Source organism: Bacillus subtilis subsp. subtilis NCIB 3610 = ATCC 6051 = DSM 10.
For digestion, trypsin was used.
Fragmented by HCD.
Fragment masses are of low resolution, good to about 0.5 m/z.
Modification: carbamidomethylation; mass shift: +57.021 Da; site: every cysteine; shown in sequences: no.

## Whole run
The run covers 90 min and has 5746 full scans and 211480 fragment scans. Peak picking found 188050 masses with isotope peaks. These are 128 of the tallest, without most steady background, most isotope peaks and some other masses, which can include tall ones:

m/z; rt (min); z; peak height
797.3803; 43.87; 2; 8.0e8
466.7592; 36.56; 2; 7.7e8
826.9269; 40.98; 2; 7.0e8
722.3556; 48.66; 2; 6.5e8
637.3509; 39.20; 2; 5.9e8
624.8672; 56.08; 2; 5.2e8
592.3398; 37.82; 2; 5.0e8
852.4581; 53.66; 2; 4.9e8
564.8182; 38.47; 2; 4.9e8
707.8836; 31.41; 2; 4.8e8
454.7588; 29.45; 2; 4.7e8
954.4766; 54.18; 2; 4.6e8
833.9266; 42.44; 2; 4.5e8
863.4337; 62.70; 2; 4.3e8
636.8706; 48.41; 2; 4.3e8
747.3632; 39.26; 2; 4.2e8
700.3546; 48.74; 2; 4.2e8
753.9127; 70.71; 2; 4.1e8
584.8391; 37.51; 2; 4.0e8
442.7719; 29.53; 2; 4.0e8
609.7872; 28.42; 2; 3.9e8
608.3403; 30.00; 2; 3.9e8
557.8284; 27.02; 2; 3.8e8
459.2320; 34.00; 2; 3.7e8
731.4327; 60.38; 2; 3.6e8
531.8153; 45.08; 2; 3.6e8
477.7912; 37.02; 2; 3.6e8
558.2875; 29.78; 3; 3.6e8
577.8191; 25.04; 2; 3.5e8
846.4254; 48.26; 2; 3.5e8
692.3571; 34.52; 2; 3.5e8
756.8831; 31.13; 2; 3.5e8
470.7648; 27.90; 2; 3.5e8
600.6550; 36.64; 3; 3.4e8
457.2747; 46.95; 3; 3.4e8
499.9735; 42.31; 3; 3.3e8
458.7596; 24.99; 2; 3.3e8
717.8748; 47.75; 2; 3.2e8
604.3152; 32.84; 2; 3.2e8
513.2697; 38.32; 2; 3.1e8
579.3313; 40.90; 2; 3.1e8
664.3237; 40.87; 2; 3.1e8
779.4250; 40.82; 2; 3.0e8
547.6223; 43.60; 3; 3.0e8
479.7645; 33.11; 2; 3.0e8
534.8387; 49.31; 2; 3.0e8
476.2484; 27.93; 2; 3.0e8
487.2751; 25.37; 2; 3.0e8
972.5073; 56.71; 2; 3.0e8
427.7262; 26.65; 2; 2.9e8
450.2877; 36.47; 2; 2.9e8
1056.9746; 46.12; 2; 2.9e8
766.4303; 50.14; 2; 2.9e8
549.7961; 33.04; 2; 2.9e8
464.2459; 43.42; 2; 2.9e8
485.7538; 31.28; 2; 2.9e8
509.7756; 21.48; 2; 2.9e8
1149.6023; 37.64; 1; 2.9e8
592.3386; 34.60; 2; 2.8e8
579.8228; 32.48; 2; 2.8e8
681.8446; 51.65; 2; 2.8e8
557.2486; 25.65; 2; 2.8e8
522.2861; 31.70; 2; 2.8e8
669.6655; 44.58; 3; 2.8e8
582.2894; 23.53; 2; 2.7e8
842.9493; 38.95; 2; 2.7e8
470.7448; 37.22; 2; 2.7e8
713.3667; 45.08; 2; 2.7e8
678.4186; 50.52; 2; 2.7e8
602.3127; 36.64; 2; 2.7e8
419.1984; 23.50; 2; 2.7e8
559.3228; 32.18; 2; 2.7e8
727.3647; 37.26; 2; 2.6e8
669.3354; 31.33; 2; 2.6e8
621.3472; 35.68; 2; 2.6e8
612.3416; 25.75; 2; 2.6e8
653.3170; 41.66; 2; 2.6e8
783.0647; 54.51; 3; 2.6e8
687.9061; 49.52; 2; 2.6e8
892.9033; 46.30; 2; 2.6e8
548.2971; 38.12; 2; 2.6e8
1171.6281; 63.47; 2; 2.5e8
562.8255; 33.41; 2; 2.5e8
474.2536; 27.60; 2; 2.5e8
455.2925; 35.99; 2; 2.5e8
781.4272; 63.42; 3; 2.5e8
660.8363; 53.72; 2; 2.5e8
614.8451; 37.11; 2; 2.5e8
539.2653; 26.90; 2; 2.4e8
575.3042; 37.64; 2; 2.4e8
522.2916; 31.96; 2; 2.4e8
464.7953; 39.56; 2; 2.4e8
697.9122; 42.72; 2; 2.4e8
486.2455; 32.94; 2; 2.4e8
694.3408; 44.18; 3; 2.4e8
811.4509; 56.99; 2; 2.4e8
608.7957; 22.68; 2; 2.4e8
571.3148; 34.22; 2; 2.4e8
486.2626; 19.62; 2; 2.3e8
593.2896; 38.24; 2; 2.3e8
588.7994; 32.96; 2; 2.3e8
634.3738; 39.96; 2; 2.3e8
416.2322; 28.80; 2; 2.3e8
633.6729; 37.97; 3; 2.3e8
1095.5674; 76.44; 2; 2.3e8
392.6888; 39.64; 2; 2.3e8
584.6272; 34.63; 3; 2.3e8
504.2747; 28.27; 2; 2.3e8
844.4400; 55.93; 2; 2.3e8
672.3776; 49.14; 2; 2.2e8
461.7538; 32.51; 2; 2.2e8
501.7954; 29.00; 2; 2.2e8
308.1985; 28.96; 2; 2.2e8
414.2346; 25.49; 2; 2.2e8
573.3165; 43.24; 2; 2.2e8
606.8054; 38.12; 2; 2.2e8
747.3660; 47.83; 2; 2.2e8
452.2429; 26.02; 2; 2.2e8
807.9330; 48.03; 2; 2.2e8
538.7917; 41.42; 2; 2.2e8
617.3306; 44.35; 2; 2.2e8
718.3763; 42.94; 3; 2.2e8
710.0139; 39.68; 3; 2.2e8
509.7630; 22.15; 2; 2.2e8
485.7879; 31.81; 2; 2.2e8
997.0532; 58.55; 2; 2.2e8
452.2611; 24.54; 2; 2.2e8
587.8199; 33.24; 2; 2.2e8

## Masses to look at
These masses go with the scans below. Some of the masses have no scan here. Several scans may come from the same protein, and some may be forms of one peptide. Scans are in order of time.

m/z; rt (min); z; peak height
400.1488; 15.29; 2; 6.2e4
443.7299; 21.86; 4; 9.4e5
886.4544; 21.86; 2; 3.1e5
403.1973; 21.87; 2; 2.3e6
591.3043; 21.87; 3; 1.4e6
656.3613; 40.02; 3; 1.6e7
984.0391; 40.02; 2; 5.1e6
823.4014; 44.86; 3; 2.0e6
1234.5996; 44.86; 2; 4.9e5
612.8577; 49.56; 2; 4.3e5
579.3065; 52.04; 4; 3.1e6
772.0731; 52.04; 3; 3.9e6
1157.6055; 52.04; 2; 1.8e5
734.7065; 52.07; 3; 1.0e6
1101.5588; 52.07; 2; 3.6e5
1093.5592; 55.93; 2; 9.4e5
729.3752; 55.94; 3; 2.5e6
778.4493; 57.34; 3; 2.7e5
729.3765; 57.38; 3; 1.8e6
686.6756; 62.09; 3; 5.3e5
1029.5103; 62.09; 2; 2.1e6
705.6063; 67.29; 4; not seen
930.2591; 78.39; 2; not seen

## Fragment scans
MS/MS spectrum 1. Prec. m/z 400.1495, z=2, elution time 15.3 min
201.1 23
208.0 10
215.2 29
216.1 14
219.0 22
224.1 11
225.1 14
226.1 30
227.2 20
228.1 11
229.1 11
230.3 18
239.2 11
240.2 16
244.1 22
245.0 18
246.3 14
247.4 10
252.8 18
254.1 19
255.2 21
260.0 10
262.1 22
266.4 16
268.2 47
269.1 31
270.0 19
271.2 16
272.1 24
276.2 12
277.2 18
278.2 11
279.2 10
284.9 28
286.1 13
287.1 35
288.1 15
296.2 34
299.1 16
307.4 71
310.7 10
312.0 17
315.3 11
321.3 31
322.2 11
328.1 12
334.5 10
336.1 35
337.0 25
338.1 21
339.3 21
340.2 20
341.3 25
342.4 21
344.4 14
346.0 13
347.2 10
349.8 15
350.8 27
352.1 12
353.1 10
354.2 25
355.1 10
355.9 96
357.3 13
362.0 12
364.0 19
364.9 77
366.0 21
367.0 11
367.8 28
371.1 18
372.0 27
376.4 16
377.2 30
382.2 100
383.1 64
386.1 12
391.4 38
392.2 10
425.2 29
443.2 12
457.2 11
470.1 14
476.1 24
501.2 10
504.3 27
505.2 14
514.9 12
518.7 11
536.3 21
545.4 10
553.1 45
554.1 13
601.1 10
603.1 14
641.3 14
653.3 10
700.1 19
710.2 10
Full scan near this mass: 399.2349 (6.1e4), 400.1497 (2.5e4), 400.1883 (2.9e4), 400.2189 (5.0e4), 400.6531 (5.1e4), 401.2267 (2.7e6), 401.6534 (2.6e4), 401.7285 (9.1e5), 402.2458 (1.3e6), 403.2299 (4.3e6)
Suggested sequence: unassigned

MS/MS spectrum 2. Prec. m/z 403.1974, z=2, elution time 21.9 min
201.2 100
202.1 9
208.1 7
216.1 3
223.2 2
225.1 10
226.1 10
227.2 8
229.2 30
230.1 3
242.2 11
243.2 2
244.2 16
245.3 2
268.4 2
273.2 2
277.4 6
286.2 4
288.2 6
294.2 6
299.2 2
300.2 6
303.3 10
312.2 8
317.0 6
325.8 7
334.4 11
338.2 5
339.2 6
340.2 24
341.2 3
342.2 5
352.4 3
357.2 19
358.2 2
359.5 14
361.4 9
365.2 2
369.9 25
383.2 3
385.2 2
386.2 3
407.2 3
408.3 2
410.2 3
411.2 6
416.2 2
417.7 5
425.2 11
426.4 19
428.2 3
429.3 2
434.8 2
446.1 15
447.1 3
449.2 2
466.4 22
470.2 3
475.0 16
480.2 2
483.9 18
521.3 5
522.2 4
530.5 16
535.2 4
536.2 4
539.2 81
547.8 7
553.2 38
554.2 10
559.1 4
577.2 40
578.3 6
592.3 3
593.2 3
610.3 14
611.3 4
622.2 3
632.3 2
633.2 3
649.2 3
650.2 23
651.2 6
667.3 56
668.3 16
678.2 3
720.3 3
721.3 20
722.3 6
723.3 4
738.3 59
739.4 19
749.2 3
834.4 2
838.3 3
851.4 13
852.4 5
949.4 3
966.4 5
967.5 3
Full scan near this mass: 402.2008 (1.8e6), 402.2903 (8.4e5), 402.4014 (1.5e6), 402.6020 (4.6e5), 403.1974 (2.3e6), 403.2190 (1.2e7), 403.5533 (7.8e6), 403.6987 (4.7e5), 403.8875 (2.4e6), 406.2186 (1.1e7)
Suggested sequence: DIMSPSR (80%)
From: Putative signal peptide peptidase SppA (sppA, O34525), if the peptide is right
Labelled peaks: [(201.2, "a(2)+"), (577.2, "y(5)+"), (229.2, "b(2)+"), (244.2, "y(2)-H2O+"), (446.1, "y(4)+"), (359.5, "y(3)+"), (578.3, "y(5)+ 13C"), (428.2, "y(4)-H2O+")]

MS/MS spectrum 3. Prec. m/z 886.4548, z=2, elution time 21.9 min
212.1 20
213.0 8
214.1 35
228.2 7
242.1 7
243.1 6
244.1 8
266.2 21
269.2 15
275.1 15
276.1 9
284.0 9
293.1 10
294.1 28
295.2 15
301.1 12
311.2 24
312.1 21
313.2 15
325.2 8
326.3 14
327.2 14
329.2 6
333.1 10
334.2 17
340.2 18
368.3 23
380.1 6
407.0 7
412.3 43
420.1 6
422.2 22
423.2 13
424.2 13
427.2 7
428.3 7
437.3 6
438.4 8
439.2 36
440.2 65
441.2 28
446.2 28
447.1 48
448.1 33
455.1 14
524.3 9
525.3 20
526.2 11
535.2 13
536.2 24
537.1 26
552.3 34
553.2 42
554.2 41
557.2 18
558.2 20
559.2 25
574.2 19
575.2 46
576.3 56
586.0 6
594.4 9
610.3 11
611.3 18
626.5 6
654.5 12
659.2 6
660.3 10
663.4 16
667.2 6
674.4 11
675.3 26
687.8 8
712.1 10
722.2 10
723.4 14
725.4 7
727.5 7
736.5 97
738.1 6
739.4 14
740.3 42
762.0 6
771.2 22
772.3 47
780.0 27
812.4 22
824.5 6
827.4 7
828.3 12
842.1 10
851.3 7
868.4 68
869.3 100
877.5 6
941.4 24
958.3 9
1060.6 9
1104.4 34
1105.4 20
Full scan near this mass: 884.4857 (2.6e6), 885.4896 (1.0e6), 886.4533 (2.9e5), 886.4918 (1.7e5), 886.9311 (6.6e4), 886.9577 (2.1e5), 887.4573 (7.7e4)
Suggested sequence: VNSPGGGVYESAEIHKK (99%)
From: Putative signal peptide peptidase SppA (sppA, O34525)
Labelled peaks: [(736.5, "y(14)++"), (412.3, "y(3)+"), (553.2, "y(9)++"), (214.1, "b(2)+"), (1104.4, "y(9)+"), (552.3, "b(7)-NH3+"), (780.0, "y(15)++"), (941.4, "y(8)+"), (812.4, "y(7)+"), (1105.4, "y(9)+ 13C"), (525.3, "y(4)+"), (275.1, "y(2)+"), (455.1, "b(5)+"), (301.1, "b(3)+"), (654.5, "y(5)+"), (687.8, "y(13)++"), (427.2, "a(5)+"), (725.4, "y(6)+"), (380.1, "b(4)-H2O+"), (437.3, "b(5)-H2O+"), (877.5, "parent-H2O++")]

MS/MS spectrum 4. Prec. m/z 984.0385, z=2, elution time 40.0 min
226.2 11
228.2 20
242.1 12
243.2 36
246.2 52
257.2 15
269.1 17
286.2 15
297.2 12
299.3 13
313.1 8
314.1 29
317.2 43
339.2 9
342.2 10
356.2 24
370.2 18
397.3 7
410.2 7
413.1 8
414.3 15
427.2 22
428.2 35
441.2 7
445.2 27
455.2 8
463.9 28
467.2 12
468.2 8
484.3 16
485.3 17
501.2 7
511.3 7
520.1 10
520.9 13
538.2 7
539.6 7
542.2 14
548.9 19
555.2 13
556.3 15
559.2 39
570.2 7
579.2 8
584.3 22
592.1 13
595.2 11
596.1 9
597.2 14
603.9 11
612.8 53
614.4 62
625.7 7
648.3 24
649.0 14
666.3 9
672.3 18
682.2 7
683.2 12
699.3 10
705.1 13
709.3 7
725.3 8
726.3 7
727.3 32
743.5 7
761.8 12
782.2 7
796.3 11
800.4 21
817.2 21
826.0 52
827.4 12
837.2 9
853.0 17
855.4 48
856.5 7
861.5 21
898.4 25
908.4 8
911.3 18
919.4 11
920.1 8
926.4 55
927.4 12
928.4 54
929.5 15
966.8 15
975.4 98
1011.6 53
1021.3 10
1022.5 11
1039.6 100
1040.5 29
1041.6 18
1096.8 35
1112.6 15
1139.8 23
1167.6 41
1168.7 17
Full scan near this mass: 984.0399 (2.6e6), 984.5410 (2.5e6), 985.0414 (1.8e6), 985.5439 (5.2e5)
Suggested sequence: ERGAAEIQAIGAGALNQAVK (99%)
From: Stage V sporulation protein S (spoVS, P45693)
Labelled peaks: [(1039.6, "b(10)+"), (975.4, "parent-H2O++"), (614.4, "b(6)+"), (926.4, "b(9)+"), (928.4, "y(10)+"), (612.8, "b(13)++"), (246.2, "y(2)+"), (826.0, "b(17)++"), (855.4, "b(8)+"), (317.2, "y(3)+"), (1167.6, "b(12)+"), (559.2, "y(5)+"), (727.3, "b(7)+"), (1040.5, "b(10)+ 13C"), (445.2, "y(4)+"), (898.4, "a(9)+"), (427.2, "y(4)-H2O+"), (800.4, "y(8)+"), (228.2, "y(2)-H2O+"), (1041.6, "y(11)+"), (672.3, "y(6)+"), (269.1, "b(2)-NH3+"), (485.3, "b(5)+"), (1168.7, "b(12)+ 13C"), (929.5, "y(10)+ 13C"), (286.2, "b(2)+"), (414.3, "b(4)+"), (1112.6, "y(12)+"), (597.2, "b(6)-NH3+"), (927.4, "b(9)+ 13C"), (467.2, "b(5)-H2O+"), (827.4, "a(8)+"), (1022.5, "b(10)-NH3+"), (699.3, "a(7)+"), (908.4, "b(9)-H2O+"), (743.5, "y(7)+"), (397.3, "b(4)-NH3+"), (856.5, "b(8)+ 13C"), (709.3, "b(7)-H2O+")]

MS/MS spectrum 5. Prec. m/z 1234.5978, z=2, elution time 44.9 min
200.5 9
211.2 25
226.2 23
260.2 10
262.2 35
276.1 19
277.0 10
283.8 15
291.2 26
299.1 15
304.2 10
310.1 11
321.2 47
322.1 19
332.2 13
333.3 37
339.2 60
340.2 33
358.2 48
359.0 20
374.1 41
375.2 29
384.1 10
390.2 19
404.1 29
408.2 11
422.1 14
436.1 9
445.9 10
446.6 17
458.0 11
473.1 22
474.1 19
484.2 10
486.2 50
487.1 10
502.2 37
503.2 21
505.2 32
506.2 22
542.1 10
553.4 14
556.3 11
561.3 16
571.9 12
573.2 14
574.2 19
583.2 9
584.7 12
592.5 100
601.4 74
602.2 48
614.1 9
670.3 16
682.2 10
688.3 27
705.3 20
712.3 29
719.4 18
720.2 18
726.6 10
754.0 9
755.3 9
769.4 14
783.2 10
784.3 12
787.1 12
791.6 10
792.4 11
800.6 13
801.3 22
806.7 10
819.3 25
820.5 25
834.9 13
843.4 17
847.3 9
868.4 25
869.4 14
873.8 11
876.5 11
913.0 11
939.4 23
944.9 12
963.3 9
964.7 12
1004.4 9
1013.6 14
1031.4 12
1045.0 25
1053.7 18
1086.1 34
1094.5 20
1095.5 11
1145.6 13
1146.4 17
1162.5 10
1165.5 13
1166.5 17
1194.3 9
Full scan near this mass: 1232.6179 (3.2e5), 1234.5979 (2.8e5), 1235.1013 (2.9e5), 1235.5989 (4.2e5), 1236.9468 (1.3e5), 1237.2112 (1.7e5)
Suggested sequence: KPIYVSMGSMAASGGYYISTAADK (99%)
From: Putative signal peptide peptidase SppA (sppA, O34525)
Labelled peaks: [(592.5, "y(6)+"), (601.4, "b(5)+"), (339.2, "b(3)+"), (321.2, "b(3)-H2O+"), (333.3, "y(3)+"), (502.2, "b(4)+"), (262.2, "y(2)+"), (505.2, "y(5)+"), (404.1, "y(4)+"), (868.4, "y(8)+"), (819.3, "b(7)+"), (226.2, "b(2)+"), (801.3, "b(7)-H2O+"), (705.3, "y(7)+"), (1094.5, "b(10)+"), (670.3, "b(6)-H2O+"), (573.2, "a(5)+"), (869.4, "y(8)+ 13C"), (1145.6, "y(11)+"), (1165.5, "b(11)+"), (1031.4, "y(9)+"), (1095.5, "b(10)+ 13C"), (876.5, "b(8)+"), (484.2, "b(4)-H2O+"), (963.3, "b(9)+"), (583.2, "b(5)-H2O+")]

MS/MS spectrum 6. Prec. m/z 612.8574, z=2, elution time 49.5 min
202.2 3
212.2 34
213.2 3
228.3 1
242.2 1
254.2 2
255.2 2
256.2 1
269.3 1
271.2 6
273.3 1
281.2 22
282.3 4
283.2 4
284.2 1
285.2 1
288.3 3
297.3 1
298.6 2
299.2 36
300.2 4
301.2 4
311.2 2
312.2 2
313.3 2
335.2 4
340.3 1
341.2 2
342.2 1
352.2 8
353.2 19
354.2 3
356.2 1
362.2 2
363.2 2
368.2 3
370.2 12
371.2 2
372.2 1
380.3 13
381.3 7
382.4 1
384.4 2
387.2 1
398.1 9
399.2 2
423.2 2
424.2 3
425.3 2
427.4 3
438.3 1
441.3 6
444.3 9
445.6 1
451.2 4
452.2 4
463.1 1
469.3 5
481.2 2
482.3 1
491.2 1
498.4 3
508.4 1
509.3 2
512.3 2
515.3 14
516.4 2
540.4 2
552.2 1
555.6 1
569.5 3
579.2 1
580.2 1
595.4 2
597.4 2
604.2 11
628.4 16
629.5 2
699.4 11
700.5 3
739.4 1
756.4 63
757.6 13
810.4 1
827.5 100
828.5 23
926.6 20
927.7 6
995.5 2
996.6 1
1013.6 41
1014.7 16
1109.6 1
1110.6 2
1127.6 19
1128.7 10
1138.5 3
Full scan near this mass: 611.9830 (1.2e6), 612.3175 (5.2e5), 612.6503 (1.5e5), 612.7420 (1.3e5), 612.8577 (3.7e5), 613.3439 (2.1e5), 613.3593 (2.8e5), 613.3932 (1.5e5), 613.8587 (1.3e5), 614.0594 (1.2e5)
Suggested sequence: PNSVAGALAGVLR (99%)
From: Stage V sporulation protein S (spoVS, P45693)
Labelled peaks: [(827.5, "y(9)+"), (756.4, "y(8)+"), (1013.6, "y(11)+"), (299.2, "b(3)+"), (212.2, "b(2)+"), (828.5, "y(9)+ 13C"), (281.2, "b(3)-H2O+"), (926.6, "y(10)+"), (1127.6, "y(12)+"), (628.4, "y(6)+"), (1014.7, "y(11)+ 13C"), (515.3, "y(5)+"), (380.3, "b(4)-H2O+"), (757.6, "y(8)+ 13C"), (370.2, "a(4)+ or y(3)-NH3+"), (699.4, "y(7)+"), (1128.7, "y(12)+ 13C"), (444.3, "y(4)+"), (398.1, "b(4)+"), (441.3, "a(5)+"), (927.7, "y(10)+ 13C"), (469.3, "b(5)+"), (451.2, "b(5)-H2O+"), (288.3, "y(2)+"), (700.5, "y(7)+ 13C"), (1110.6, "y(12)-NH3+"), (629.5, "y(6)+ 13C"), (516.4, "y(5)+ 13C"), (399.2, "b(4)+ 13C")]

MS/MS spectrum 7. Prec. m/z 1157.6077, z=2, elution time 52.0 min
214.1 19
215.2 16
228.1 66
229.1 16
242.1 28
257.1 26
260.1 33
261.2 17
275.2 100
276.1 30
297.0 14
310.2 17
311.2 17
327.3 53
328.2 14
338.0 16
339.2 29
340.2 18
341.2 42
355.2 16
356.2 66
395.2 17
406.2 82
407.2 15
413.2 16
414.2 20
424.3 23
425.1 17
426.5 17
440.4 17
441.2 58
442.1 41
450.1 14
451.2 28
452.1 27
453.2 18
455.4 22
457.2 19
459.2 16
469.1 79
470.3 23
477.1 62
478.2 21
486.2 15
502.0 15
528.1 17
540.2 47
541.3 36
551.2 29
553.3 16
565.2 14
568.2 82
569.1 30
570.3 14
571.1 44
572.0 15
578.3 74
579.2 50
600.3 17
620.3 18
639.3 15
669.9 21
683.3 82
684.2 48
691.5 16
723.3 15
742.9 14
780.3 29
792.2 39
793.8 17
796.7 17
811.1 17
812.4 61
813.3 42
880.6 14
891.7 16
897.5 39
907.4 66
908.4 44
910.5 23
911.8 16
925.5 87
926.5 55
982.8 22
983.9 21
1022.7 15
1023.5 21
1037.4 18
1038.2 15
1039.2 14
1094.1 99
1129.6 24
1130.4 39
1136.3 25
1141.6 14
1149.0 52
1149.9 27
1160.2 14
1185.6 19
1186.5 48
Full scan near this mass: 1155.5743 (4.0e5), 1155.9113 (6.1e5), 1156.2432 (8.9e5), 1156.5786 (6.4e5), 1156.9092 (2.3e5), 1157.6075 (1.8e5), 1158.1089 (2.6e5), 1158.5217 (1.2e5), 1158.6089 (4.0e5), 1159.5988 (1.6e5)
Suggested sequence: KLNLVDELGFYDDTITAMKK (99%)
From: Putative signal peptide peptidase SppA (sppA, O34525)
Labelled peaks: [(275.2, "y(2)+"), (925.5, "b(8)+"), (683.3, "b(6)+"), (406.2, "y(3)+"), (568.2, "b(5)+"), (469.1, "b(4)+"), (578.3, "y(5)+"), (356.2, "b(3)+"), (907.4, "y(8)+"), (477.1, "y(4)+"), (812.4, "b(7)+"), (926.5, "b(8)+ 13C"), (684.2, "b(6)+ 13C"), (908.4, "y(8)+ 13C"), (792.2, "y(7)+"), (569.1, "b(5)+ 13C"), (551.2, "b(5)-NH3+"), (339.2, "b(3)-NH3+"), (242.1, "b(2)+"), (451.2, "b(4)-H2O+"), (257.1, "y(2)-H2O+"), (1129.6, "b(10)+"), (470.3, "b(4)+ 13C"), (478.2, "y(4)+ 13C"), (214.1, "a(2)+"), (1185.6, "y(10)+"), (691.5, "y(6)+"), (338.0, "b(3)-H2O+"), (459.2, "y(4)-H2O+"), (407.2, "y(3)+ 13C")]

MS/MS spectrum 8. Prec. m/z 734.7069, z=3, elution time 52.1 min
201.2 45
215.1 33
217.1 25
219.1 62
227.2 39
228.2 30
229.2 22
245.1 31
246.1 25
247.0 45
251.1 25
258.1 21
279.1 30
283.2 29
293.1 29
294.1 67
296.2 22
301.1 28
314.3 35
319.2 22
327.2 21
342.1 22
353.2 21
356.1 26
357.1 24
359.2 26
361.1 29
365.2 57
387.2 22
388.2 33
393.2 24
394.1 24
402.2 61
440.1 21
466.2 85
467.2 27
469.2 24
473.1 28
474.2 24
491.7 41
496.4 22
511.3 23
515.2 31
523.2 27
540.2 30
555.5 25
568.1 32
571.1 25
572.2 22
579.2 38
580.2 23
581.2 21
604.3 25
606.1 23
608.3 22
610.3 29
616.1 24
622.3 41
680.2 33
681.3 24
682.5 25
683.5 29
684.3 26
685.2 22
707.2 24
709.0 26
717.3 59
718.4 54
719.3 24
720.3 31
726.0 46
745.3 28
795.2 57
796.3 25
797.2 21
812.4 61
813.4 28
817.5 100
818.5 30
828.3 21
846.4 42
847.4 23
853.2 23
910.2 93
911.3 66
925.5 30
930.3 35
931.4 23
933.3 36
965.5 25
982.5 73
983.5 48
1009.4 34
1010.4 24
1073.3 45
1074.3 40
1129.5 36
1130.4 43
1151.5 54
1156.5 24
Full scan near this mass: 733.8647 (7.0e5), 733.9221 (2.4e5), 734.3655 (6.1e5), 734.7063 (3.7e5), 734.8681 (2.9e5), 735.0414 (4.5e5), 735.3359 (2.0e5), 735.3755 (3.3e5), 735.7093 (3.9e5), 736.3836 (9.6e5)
Compared with scan 7, this peptide measures about 112.10 Da lighter. Shared peaks include scan 7's b(3)+, b(4)+, b(5)+, b(6)+, b(8)+ and b(10)+. Shifted by that mass: that scan's y(3)+ to 294.1 (y(2)+ here), y(4)+ to 365.2 (y(3)+ here), y(5)+ to 466.2 (y(4)+ here), y(6)+ to 579.2 (y(5)+ here), y(7)+ to 680.2 (y(6)+ here).
Suggested sequence: KLNLVDELGFYDDTITAM(+15.99)K (99%)
From: Putative signal peptide peptidase SppA (sppA, O34525)
Labelled peaks: [(910.2, "y(8)+"), (466.2, "y(4)+"), (982.5, "b(9)+"), (294.1, "y(2)+"), (911.3, "y(8)+ 13C"), (812.4, "b(7)+ or b(14)++"), (365.2, "y(3)+"), (795.2, "y(7)+"), (983.5, "b(9)+ 13C"), (1073.3, "y(9)+"), (491.7, "b(9)++"), (579.2, "y(5)+"), (1129.5, "b(10)+"), (680.2, "y(6)+"), (568.1, "b(5)+"), (925.5, "b(8)+"), (683.5, "b(6)+"), (467.2, "y(4)+ 13C"), (356.1, "b(3)+"), (796.3, "y(7)+ 13C"), (469.2, "b(4)+")]

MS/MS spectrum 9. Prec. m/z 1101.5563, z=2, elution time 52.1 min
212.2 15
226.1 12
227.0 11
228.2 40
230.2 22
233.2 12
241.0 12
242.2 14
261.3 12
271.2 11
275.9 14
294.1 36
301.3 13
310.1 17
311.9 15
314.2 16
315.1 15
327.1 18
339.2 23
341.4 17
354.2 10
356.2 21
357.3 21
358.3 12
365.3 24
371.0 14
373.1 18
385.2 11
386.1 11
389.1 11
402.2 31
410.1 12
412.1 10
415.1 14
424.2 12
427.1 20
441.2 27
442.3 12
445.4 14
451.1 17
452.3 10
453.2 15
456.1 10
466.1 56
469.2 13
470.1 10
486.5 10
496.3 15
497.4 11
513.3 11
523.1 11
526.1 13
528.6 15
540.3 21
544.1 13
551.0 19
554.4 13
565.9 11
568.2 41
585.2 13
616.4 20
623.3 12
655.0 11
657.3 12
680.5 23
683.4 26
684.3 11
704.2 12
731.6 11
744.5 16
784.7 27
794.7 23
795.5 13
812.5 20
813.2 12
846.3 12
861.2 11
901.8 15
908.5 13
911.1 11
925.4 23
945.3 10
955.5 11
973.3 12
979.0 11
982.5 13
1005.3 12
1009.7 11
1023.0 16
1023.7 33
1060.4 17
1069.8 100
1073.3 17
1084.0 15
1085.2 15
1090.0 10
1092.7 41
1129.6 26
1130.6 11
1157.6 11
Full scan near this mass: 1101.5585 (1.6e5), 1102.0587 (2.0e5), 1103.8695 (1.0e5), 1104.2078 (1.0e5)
Same neutral mass as scan 8, at another charge and at about the same time. Shared peaks include that scan's b(8)+, b(9)+, b(10)+, y(2)+, y(3)+, y(4)+, y(6)+ and y(9)+.
Suggested sequence: KLNLVDELGFYDDTITAM(+15.99)K (99%)
From: Putative signal peptide peptidase SppA (sppA, O34525)
Labelled peaks: [(466.1, "y(4)+"), (568.2, "b(5)+"), (1092.7, "parent-H2O++"), (294.1, "y(2)+"), (441.2, "a(4)+"), (683.4, "b(6)+"), (1129.6, "b(10)+"), (365.3, "y(3)+"), (339.2, "b(3)-NH3+"), (925.4, "b(8)+"), (680.5, "y(6)+"), (356.2, "b(3)+"), (540.3, "a(5)+"), (812.5, "b(7)+"), (1073.3, "y(9)+"), (242.2, "b(2)+"), (469.2, "b(4)+"), (908.5, "b(8)-NH3+"), (982.5, "b(9)+"), (1130.6, "b(10)+ 13C"), (684.3, "b(6)+ 13C")]

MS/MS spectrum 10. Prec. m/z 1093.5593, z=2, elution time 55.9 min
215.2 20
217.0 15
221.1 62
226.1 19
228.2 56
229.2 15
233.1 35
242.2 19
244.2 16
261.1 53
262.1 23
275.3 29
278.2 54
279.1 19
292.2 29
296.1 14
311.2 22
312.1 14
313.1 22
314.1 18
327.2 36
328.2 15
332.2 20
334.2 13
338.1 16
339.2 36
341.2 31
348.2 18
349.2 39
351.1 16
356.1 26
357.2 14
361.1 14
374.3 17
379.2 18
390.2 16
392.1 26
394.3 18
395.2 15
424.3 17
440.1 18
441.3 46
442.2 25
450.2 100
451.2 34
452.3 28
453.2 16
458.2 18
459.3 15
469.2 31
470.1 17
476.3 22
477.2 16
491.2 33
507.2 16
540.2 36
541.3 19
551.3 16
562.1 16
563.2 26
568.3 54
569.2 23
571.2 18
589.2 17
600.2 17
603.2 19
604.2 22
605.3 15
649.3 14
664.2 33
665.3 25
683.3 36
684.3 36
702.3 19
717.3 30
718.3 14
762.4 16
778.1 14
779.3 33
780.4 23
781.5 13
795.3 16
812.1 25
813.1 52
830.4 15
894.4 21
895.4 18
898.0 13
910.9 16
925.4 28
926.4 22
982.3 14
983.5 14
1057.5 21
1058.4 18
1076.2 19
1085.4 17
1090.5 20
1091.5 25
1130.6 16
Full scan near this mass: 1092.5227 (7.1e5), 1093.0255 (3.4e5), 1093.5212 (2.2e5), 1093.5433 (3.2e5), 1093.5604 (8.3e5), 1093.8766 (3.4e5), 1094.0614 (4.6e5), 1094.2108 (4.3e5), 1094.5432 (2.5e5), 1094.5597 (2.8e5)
Compared with scan 9, this peptide measures about 15.99 Da lighter. Recurring here: scan 9's b(2)+, b(3)+, b(4)+, b(5)+, b(6)+ and b(8)+. Moved by the same mass: that scan's y(2)+ to 278.2, y(3)+ to 349.2, y(4)+ to 450.2, y(6)+ to 664.2, y(9)+ to 1057.5.
Suggested sequence: KLNLVDELGFYDDTITAMK (99%)
From: Putative signal peptide peptidase SppA (sppA, O34525)
Labelled peaks: [(450.2, "y(4)+"), (278.2, "y(2)+"), (568.3, "b(5)+"), (261.1, "y(2)-NH3+"), (349.2, "y(3)+"), (683.3, "b(6)+"), (339.2, "b(3)-NH3+"), (451.2, "y(4)+ 13C"), (779.3, "y(7)+"), (664.2, "y(6)+"), (469.2, "b(4)+"), (925.4, "b(8)+"), (563.2, "y(5)+"), (356.1, "b(3)+"), (569.2, "b(5)+ 13C"), (1057.5, "y(9)+"), (894.4, "y(8)+"), (242.2, "b(2)+"), (795.3, "b(7)-NH3+"), (338.1, "b(3)-H2O+"), (551.3, "b(5)-NH3+")]

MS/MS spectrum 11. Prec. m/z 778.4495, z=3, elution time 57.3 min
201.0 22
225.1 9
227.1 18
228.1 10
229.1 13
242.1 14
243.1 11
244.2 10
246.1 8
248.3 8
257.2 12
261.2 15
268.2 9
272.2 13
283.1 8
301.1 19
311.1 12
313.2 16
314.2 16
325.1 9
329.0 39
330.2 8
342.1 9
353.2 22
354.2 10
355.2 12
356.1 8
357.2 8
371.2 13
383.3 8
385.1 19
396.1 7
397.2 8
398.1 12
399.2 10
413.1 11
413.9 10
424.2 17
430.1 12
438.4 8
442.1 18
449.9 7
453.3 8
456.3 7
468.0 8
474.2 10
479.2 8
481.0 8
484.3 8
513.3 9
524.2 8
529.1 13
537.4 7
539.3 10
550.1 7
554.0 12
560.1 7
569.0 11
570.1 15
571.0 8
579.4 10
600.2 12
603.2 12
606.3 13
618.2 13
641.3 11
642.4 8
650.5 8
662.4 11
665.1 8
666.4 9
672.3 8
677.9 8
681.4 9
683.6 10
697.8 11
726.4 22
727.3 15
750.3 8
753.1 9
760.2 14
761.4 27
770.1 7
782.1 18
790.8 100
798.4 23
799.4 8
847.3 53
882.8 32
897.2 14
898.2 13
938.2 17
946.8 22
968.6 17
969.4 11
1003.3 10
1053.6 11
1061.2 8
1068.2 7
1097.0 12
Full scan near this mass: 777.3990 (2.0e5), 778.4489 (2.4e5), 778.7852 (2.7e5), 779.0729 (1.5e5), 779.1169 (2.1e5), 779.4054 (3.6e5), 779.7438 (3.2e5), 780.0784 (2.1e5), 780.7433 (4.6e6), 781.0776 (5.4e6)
Suggested sequence: GAAEIQAIGAGALNQAVK(+70.04)AVAIAR (70%)
From: Stage V sporulation protein S (spoVS, P45693), if the peptide is right
Labelled peaks: [(790.8, "y(16)++"), (847.3, "y(17)++"), (329.0, "b(4)+"), (882.8, "y(18)++"), (798.4, "y(7)+"), (726.4, "y(14)++"), (946.8, "y(19)++"), (442.1, "b(5)+"), (968.6, "y(9)+"), (570.1, "b(6)+"), (529.1, "y(5)+"), (430.1, "y(4)+"), (600.2, "y(6)+"), (697.8, "y(13)++"), (969.4, "y(9)+ 13C"), (662.4, "y(12)++"), (641.3, "b(7)+"), (342.1, "y(3)-NH3+"), (246.1, "y(2)+"), (799.4, "y(7)+ 13C"), (571.0, "b(6)+ 13C")]

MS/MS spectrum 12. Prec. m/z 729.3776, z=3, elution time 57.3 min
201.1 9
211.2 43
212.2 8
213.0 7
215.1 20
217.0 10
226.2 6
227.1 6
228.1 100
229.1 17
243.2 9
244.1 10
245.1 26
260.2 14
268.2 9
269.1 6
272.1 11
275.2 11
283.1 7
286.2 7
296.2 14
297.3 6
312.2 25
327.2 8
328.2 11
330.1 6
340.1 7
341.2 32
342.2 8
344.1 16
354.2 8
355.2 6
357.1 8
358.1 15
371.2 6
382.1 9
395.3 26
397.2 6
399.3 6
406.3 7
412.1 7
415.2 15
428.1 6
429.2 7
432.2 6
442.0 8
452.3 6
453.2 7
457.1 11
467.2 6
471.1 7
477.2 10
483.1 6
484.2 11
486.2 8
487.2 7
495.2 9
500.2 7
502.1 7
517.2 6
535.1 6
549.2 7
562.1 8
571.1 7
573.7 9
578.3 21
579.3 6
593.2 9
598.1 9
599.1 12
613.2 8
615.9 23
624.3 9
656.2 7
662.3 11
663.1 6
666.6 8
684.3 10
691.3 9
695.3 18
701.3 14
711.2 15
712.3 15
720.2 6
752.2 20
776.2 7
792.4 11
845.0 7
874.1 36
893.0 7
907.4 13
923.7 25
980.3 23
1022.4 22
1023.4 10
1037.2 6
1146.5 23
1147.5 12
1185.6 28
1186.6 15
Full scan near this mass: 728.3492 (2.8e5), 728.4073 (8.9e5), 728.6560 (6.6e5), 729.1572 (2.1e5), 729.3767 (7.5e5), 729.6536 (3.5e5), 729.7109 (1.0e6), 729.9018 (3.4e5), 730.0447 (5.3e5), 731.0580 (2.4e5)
Against scan 7, this peptide measures about 128.09 Da lighter. The peaks in common include scan 7's y(2)+, y(3)+, y(4)+, y(5)+, y(6)+, y(7)+, y(8)+ and y(10)+. Shifted by that mass: that scan's b(3)+ to 228.1 (b(2)+ here), b(4)+ to 341.2 (b(3)+ here), b(7)+ to 684.3 (b(6)+ here).
Suggested sequence: LNLVDELGFYDDTITAMKK (99%)
From: Putative signal peptide peptidase SppA (sppA, O34525)
Labelled peaks: [(228.1, "b(2)+"), (211.2, "b(2)-NH3+"), (874.1, "y(15)++"), (341.2, "b(3)+"), (1185.6, "y(10)+"), (923.7, "y(16)++"), (1146.5, "b(10)-H2O+"), (1022.4, "y(9)+"), (578.3, "y(5)+"), (752.2, "y(13)++"), (695.3, "y(12)++"), (1186.6, "y(10)+ 13C"), (907.4, "y(8)+"), (1147.5, "b(10)-H2O+ 13C"), (275.2, "y(2)+"), (792.4, "y(7)+"), (1023.4, "y(9)+ 13C"), (684.3, "b(6)+"), (477.2, "y(4)+"), (593.2, "y(10)++"), (691.3, "y(6)+"), (406.3, "y(3)+"), (579.3, "y(5)+ 13C"), (1037.2, "y(18)++")]

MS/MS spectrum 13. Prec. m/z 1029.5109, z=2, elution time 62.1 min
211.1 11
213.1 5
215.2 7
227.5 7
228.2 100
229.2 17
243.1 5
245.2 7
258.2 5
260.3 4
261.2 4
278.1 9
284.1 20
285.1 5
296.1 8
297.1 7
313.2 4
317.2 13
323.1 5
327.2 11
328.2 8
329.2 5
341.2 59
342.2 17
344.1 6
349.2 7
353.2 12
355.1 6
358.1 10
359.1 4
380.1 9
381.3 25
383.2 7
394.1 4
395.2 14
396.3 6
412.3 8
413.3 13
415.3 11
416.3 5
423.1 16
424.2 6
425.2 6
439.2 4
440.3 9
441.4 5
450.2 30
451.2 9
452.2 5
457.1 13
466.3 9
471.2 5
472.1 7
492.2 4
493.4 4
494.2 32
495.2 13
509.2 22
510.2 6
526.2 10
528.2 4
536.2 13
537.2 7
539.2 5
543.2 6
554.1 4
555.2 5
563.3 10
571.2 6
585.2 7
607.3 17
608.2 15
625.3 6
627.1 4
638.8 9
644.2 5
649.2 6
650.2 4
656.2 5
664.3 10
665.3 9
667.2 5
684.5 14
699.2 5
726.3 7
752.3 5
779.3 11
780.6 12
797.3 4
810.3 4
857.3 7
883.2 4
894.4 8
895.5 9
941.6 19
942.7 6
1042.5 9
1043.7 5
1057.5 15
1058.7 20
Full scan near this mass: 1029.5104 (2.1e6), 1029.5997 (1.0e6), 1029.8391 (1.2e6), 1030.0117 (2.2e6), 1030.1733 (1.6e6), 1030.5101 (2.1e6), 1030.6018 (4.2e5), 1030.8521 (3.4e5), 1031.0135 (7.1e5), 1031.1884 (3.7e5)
Compared with scan 10, this peptide measures about 128.10 Da lighter. Recurring here: scan 10's y(2)+, y(3)+, y(4)+, y(5)+, y(6)+, y(8)+ and y(9)+. Moved by the same mass: scan 10's b(3)+ to 228.2 (b(2)+ here), b(4)+ to 341.2 (b(3)+ here), b(5)+ to 440.3 (b(4)+ here), b(6)+ to 555.2 (b(5)+ here), b(8)+ to 797.3 (b(7)+ here).
Suggested sequence: LNLVDELGFYDDTITAMK (99%)
From: Putative signal peptide peptidase SppA (sppA, O34525)
Labelled peaks: [(228.2, "b(2)+"), (341.2, "b(3)+"), (450.2, "y(4)+"), (423.1, "b(4)-NH3+"), (1057.5, "y(9)+"), (684.5, "b(6)+"), (211.1, "b(2)-NH3+"), (779.3, "y(7)+ or b(7)-H2O+"), (664.3, "y(6)+"), (563.3, "y(5)+"), (451.2, "y(4)+ 13C"), (278.1, "y(2)+"), (440.3, "b(4)+"), (412.3, "a(4)+"), (894.4, "y(8)+"), (349.2, "y(3)+"), (424.2, "b(4)-NH3+ 13C"), (667.2, "b(6)-NH3+"), (555.2, "b(5)+"), (323.1, "b(3)-H2O+"), (656.2, "a(6)+"), (313.2, "a(3)+"), (261.2, "y(2)-NH3+"), (797.3, "b(7)+")]

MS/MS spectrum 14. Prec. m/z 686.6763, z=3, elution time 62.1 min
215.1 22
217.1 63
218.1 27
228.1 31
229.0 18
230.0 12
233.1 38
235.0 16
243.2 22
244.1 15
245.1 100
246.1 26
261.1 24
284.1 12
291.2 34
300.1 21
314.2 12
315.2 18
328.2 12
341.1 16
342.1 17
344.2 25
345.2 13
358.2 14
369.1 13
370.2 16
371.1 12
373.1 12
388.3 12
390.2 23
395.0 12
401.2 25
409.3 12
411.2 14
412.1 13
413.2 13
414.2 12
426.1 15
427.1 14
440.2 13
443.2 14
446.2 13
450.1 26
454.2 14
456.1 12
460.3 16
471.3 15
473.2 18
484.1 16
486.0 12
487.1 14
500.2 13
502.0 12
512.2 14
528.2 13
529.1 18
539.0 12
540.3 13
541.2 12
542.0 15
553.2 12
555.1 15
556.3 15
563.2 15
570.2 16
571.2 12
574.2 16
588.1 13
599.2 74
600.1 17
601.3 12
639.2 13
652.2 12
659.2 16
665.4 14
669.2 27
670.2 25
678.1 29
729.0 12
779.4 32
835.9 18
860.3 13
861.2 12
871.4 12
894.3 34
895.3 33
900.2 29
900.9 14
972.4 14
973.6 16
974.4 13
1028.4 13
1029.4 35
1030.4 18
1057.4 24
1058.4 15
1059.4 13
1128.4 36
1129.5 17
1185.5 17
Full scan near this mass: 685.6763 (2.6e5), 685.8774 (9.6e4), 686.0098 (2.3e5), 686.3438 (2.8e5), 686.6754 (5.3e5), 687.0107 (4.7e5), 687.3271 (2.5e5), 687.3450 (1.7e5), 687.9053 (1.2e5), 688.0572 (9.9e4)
Same neutral mass as scan 13, in a different charge state and at about the same time. The peaks in common include scan 13's b(2)+, b(3)+, b(4)+, b(5)+, y(4)+, y(5)+, y(8)+ and y(9)+.
Suggested sequence: LNLVDELGFYDDTITAMK (90%)
From: Putative signal peptide peptidase SppA (sppA, O34525)
Labelled peaks: [(894.3, "y(8)+"), (779.4, "y(7)+"), (228.1, "b(2)+"), (450.1, "y(4)+"), (1057.4, "y(9)+"), (529.1, "y(9)++"), (341.1, "b(3)+"), (563.2, "y(5)+"), (555.1, "b(5)+"), (1058.4, "y(9)+ 13C"), (440.2, "b(4)+")]

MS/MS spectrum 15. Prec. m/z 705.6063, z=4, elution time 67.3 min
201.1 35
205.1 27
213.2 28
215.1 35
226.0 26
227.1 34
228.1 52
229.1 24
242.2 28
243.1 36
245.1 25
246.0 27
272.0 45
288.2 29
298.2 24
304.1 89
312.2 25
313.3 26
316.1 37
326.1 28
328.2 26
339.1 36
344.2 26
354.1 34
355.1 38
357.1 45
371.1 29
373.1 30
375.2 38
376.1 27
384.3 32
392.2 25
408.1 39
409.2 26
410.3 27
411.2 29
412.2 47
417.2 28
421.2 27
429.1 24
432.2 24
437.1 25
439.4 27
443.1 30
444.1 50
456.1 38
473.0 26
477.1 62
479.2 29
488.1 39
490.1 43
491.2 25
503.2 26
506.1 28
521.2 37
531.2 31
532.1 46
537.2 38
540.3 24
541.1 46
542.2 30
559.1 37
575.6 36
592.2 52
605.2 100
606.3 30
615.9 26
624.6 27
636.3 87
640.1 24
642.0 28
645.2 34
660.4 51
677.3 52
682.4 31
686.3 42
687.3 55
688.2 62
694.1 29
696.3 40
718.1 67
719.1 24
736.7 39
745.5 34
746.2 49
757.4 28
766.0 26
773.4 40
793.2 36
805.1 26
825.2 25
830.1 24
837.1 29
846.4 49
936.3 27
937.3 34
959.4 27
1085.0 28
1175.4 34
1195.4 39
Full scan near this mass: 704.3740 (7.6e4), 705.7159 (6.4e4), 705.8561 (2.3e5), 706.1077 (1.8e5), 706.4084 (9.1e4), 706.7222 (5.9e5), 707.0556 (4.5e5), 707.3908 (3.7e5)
Suggested sequence: GFVAPSGVDLICIPAFTDIQIDGEER (99%)
From: Stage V sporulation protein S (spoVS, P45693)
Labelled peaks: [(605.2, "y(5)+"), (304.1, "y(2)+ or b(3)+"), (718.1, "y(6)+"), (846.4, "y(7)+"), (746.2, "y(13)++"), (490.1, "y(4)+"), (375.2, "b(4)+"), (559.1, "b(6)+"), (1175.4, "y(10)+"), (606.3, "y(5)+ 13C"), (959.4, "y(8)+"), (205.1, "b(2)+"), (719.1, "y(6)+ 13C")]

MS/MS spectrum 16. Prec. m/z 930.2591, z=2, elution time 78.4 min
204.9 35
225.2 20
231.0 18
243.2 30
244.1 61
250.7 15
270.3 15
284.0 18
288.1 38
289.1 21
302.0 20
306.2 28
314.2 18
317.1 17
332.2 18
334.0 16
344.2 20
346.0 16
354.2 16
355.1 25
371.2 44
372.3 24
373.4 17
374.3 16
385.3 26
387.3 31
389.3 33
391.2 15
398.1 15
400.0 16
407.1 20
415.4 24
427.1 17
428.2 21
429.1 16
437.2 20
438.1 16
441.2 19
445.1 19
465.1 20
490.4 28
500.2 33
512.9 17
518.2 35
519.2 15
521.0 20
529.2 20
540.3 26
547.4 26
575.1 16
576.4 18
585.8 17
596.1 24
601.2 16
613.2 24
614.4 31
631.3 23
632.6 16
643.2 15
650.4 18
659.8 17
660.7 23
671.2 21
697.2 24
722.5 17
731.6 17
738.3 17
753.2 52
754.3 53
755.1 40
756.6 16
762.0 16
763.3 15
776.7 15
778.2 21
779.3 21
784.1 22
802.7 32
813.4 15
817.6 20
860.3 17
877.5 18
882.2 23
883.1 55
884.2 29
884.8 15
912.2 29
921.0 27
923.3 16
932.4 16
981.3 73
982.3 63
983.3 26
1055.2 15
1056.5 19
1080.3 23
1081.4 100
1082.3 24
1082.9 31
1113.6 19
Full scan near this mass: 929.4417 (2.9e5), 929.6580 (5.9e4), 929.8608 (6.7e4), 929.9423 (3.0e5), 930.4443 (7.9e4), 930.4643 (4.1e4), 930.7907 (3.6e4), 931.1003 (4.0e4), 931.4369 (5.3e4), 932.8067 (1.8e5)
Suggested sequence: not identified

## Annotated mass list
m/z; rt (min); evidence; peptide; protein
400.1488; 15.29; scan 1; unknown; -
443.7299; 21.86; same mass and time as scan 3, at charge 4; VNSPGGGVYESAEIHKK; sppA
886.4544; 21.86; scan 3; VNSPGGGVYESAEIHKK; sppA
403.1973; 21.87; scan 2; DIMSPSR (uncertain); sppA, if the peptide is right
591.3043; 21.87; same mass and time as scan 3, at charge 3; VNSPGGGVYESAEIHKK; sppA
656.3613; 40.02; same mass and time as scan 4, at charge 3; ERGAAEIQAIGAGALNQAVK; spoVS
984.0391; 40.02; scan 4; ERGAAEIQAIGAGALNQAVK; spoVS
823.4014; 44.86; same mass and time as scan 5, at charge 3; KPIYVSMGSMAASGGYYISTAADK; sppA
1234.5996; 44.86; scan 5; KPIYVSMGSMAASGGYYISTAADK; sppA
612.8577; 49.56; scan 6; PNSVAGALAGVLR; spoVS
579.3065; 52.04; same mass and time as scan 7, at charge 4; KLNLVDELGFYDDTITAMKK; sppA
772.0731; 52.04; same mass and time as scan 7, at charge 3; KLNLVDELGFYDDTITAMKK; sppA
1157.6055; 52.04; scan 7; KLNLVDELGFYDDTITAMKK; sppA
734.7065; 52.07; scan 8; KLNLVDELGFYDDTITAM(+15.99)K; sppA
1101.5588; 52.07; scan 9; KLNLVDELGFYDDTITAM(+15.99)K; sppA
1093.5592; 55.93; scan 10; KLNLVDELGFYDDTITAMK; sppA
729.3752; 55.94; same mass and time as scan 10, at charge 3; KLNLVDELGFYDDTITAMK; sppA
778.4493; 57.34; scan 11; GAAEIQAIGAGALNQAVK(+70.04)AVAIAR (uncertain); spoVS, if the peptide is right
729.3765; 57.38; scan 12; LNLVDELGFYDDTITAMKK; sppA
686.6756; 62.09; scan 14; LNLVDELGFYDDTITAMK; sppA
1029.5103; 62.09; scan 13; LNLVDELGFYDDTITAMK; sppA
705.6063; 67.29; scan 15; GFVAPSGVDLICIPAFTDIQIDGEER; spoVS
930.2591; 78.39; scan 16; unknown; -

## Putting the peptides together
- Scans 3, 5, 7, 8, 9, 10, 12, 13 and 14: 6 peptides of Putative signal peptide peptidase SppA (sppA, O34525). These scans cover residues 109-125, 135-158 and 258-277 of its 335 residues. Scan 2 may belong here too.
- Scans 4, 6 and 15: 3 peptides of Stage V sporulation protein S (spoVS, P45693). These scans cover residues 12-44 and 51-76 of its 86 residues. Scan 11 may belong here too.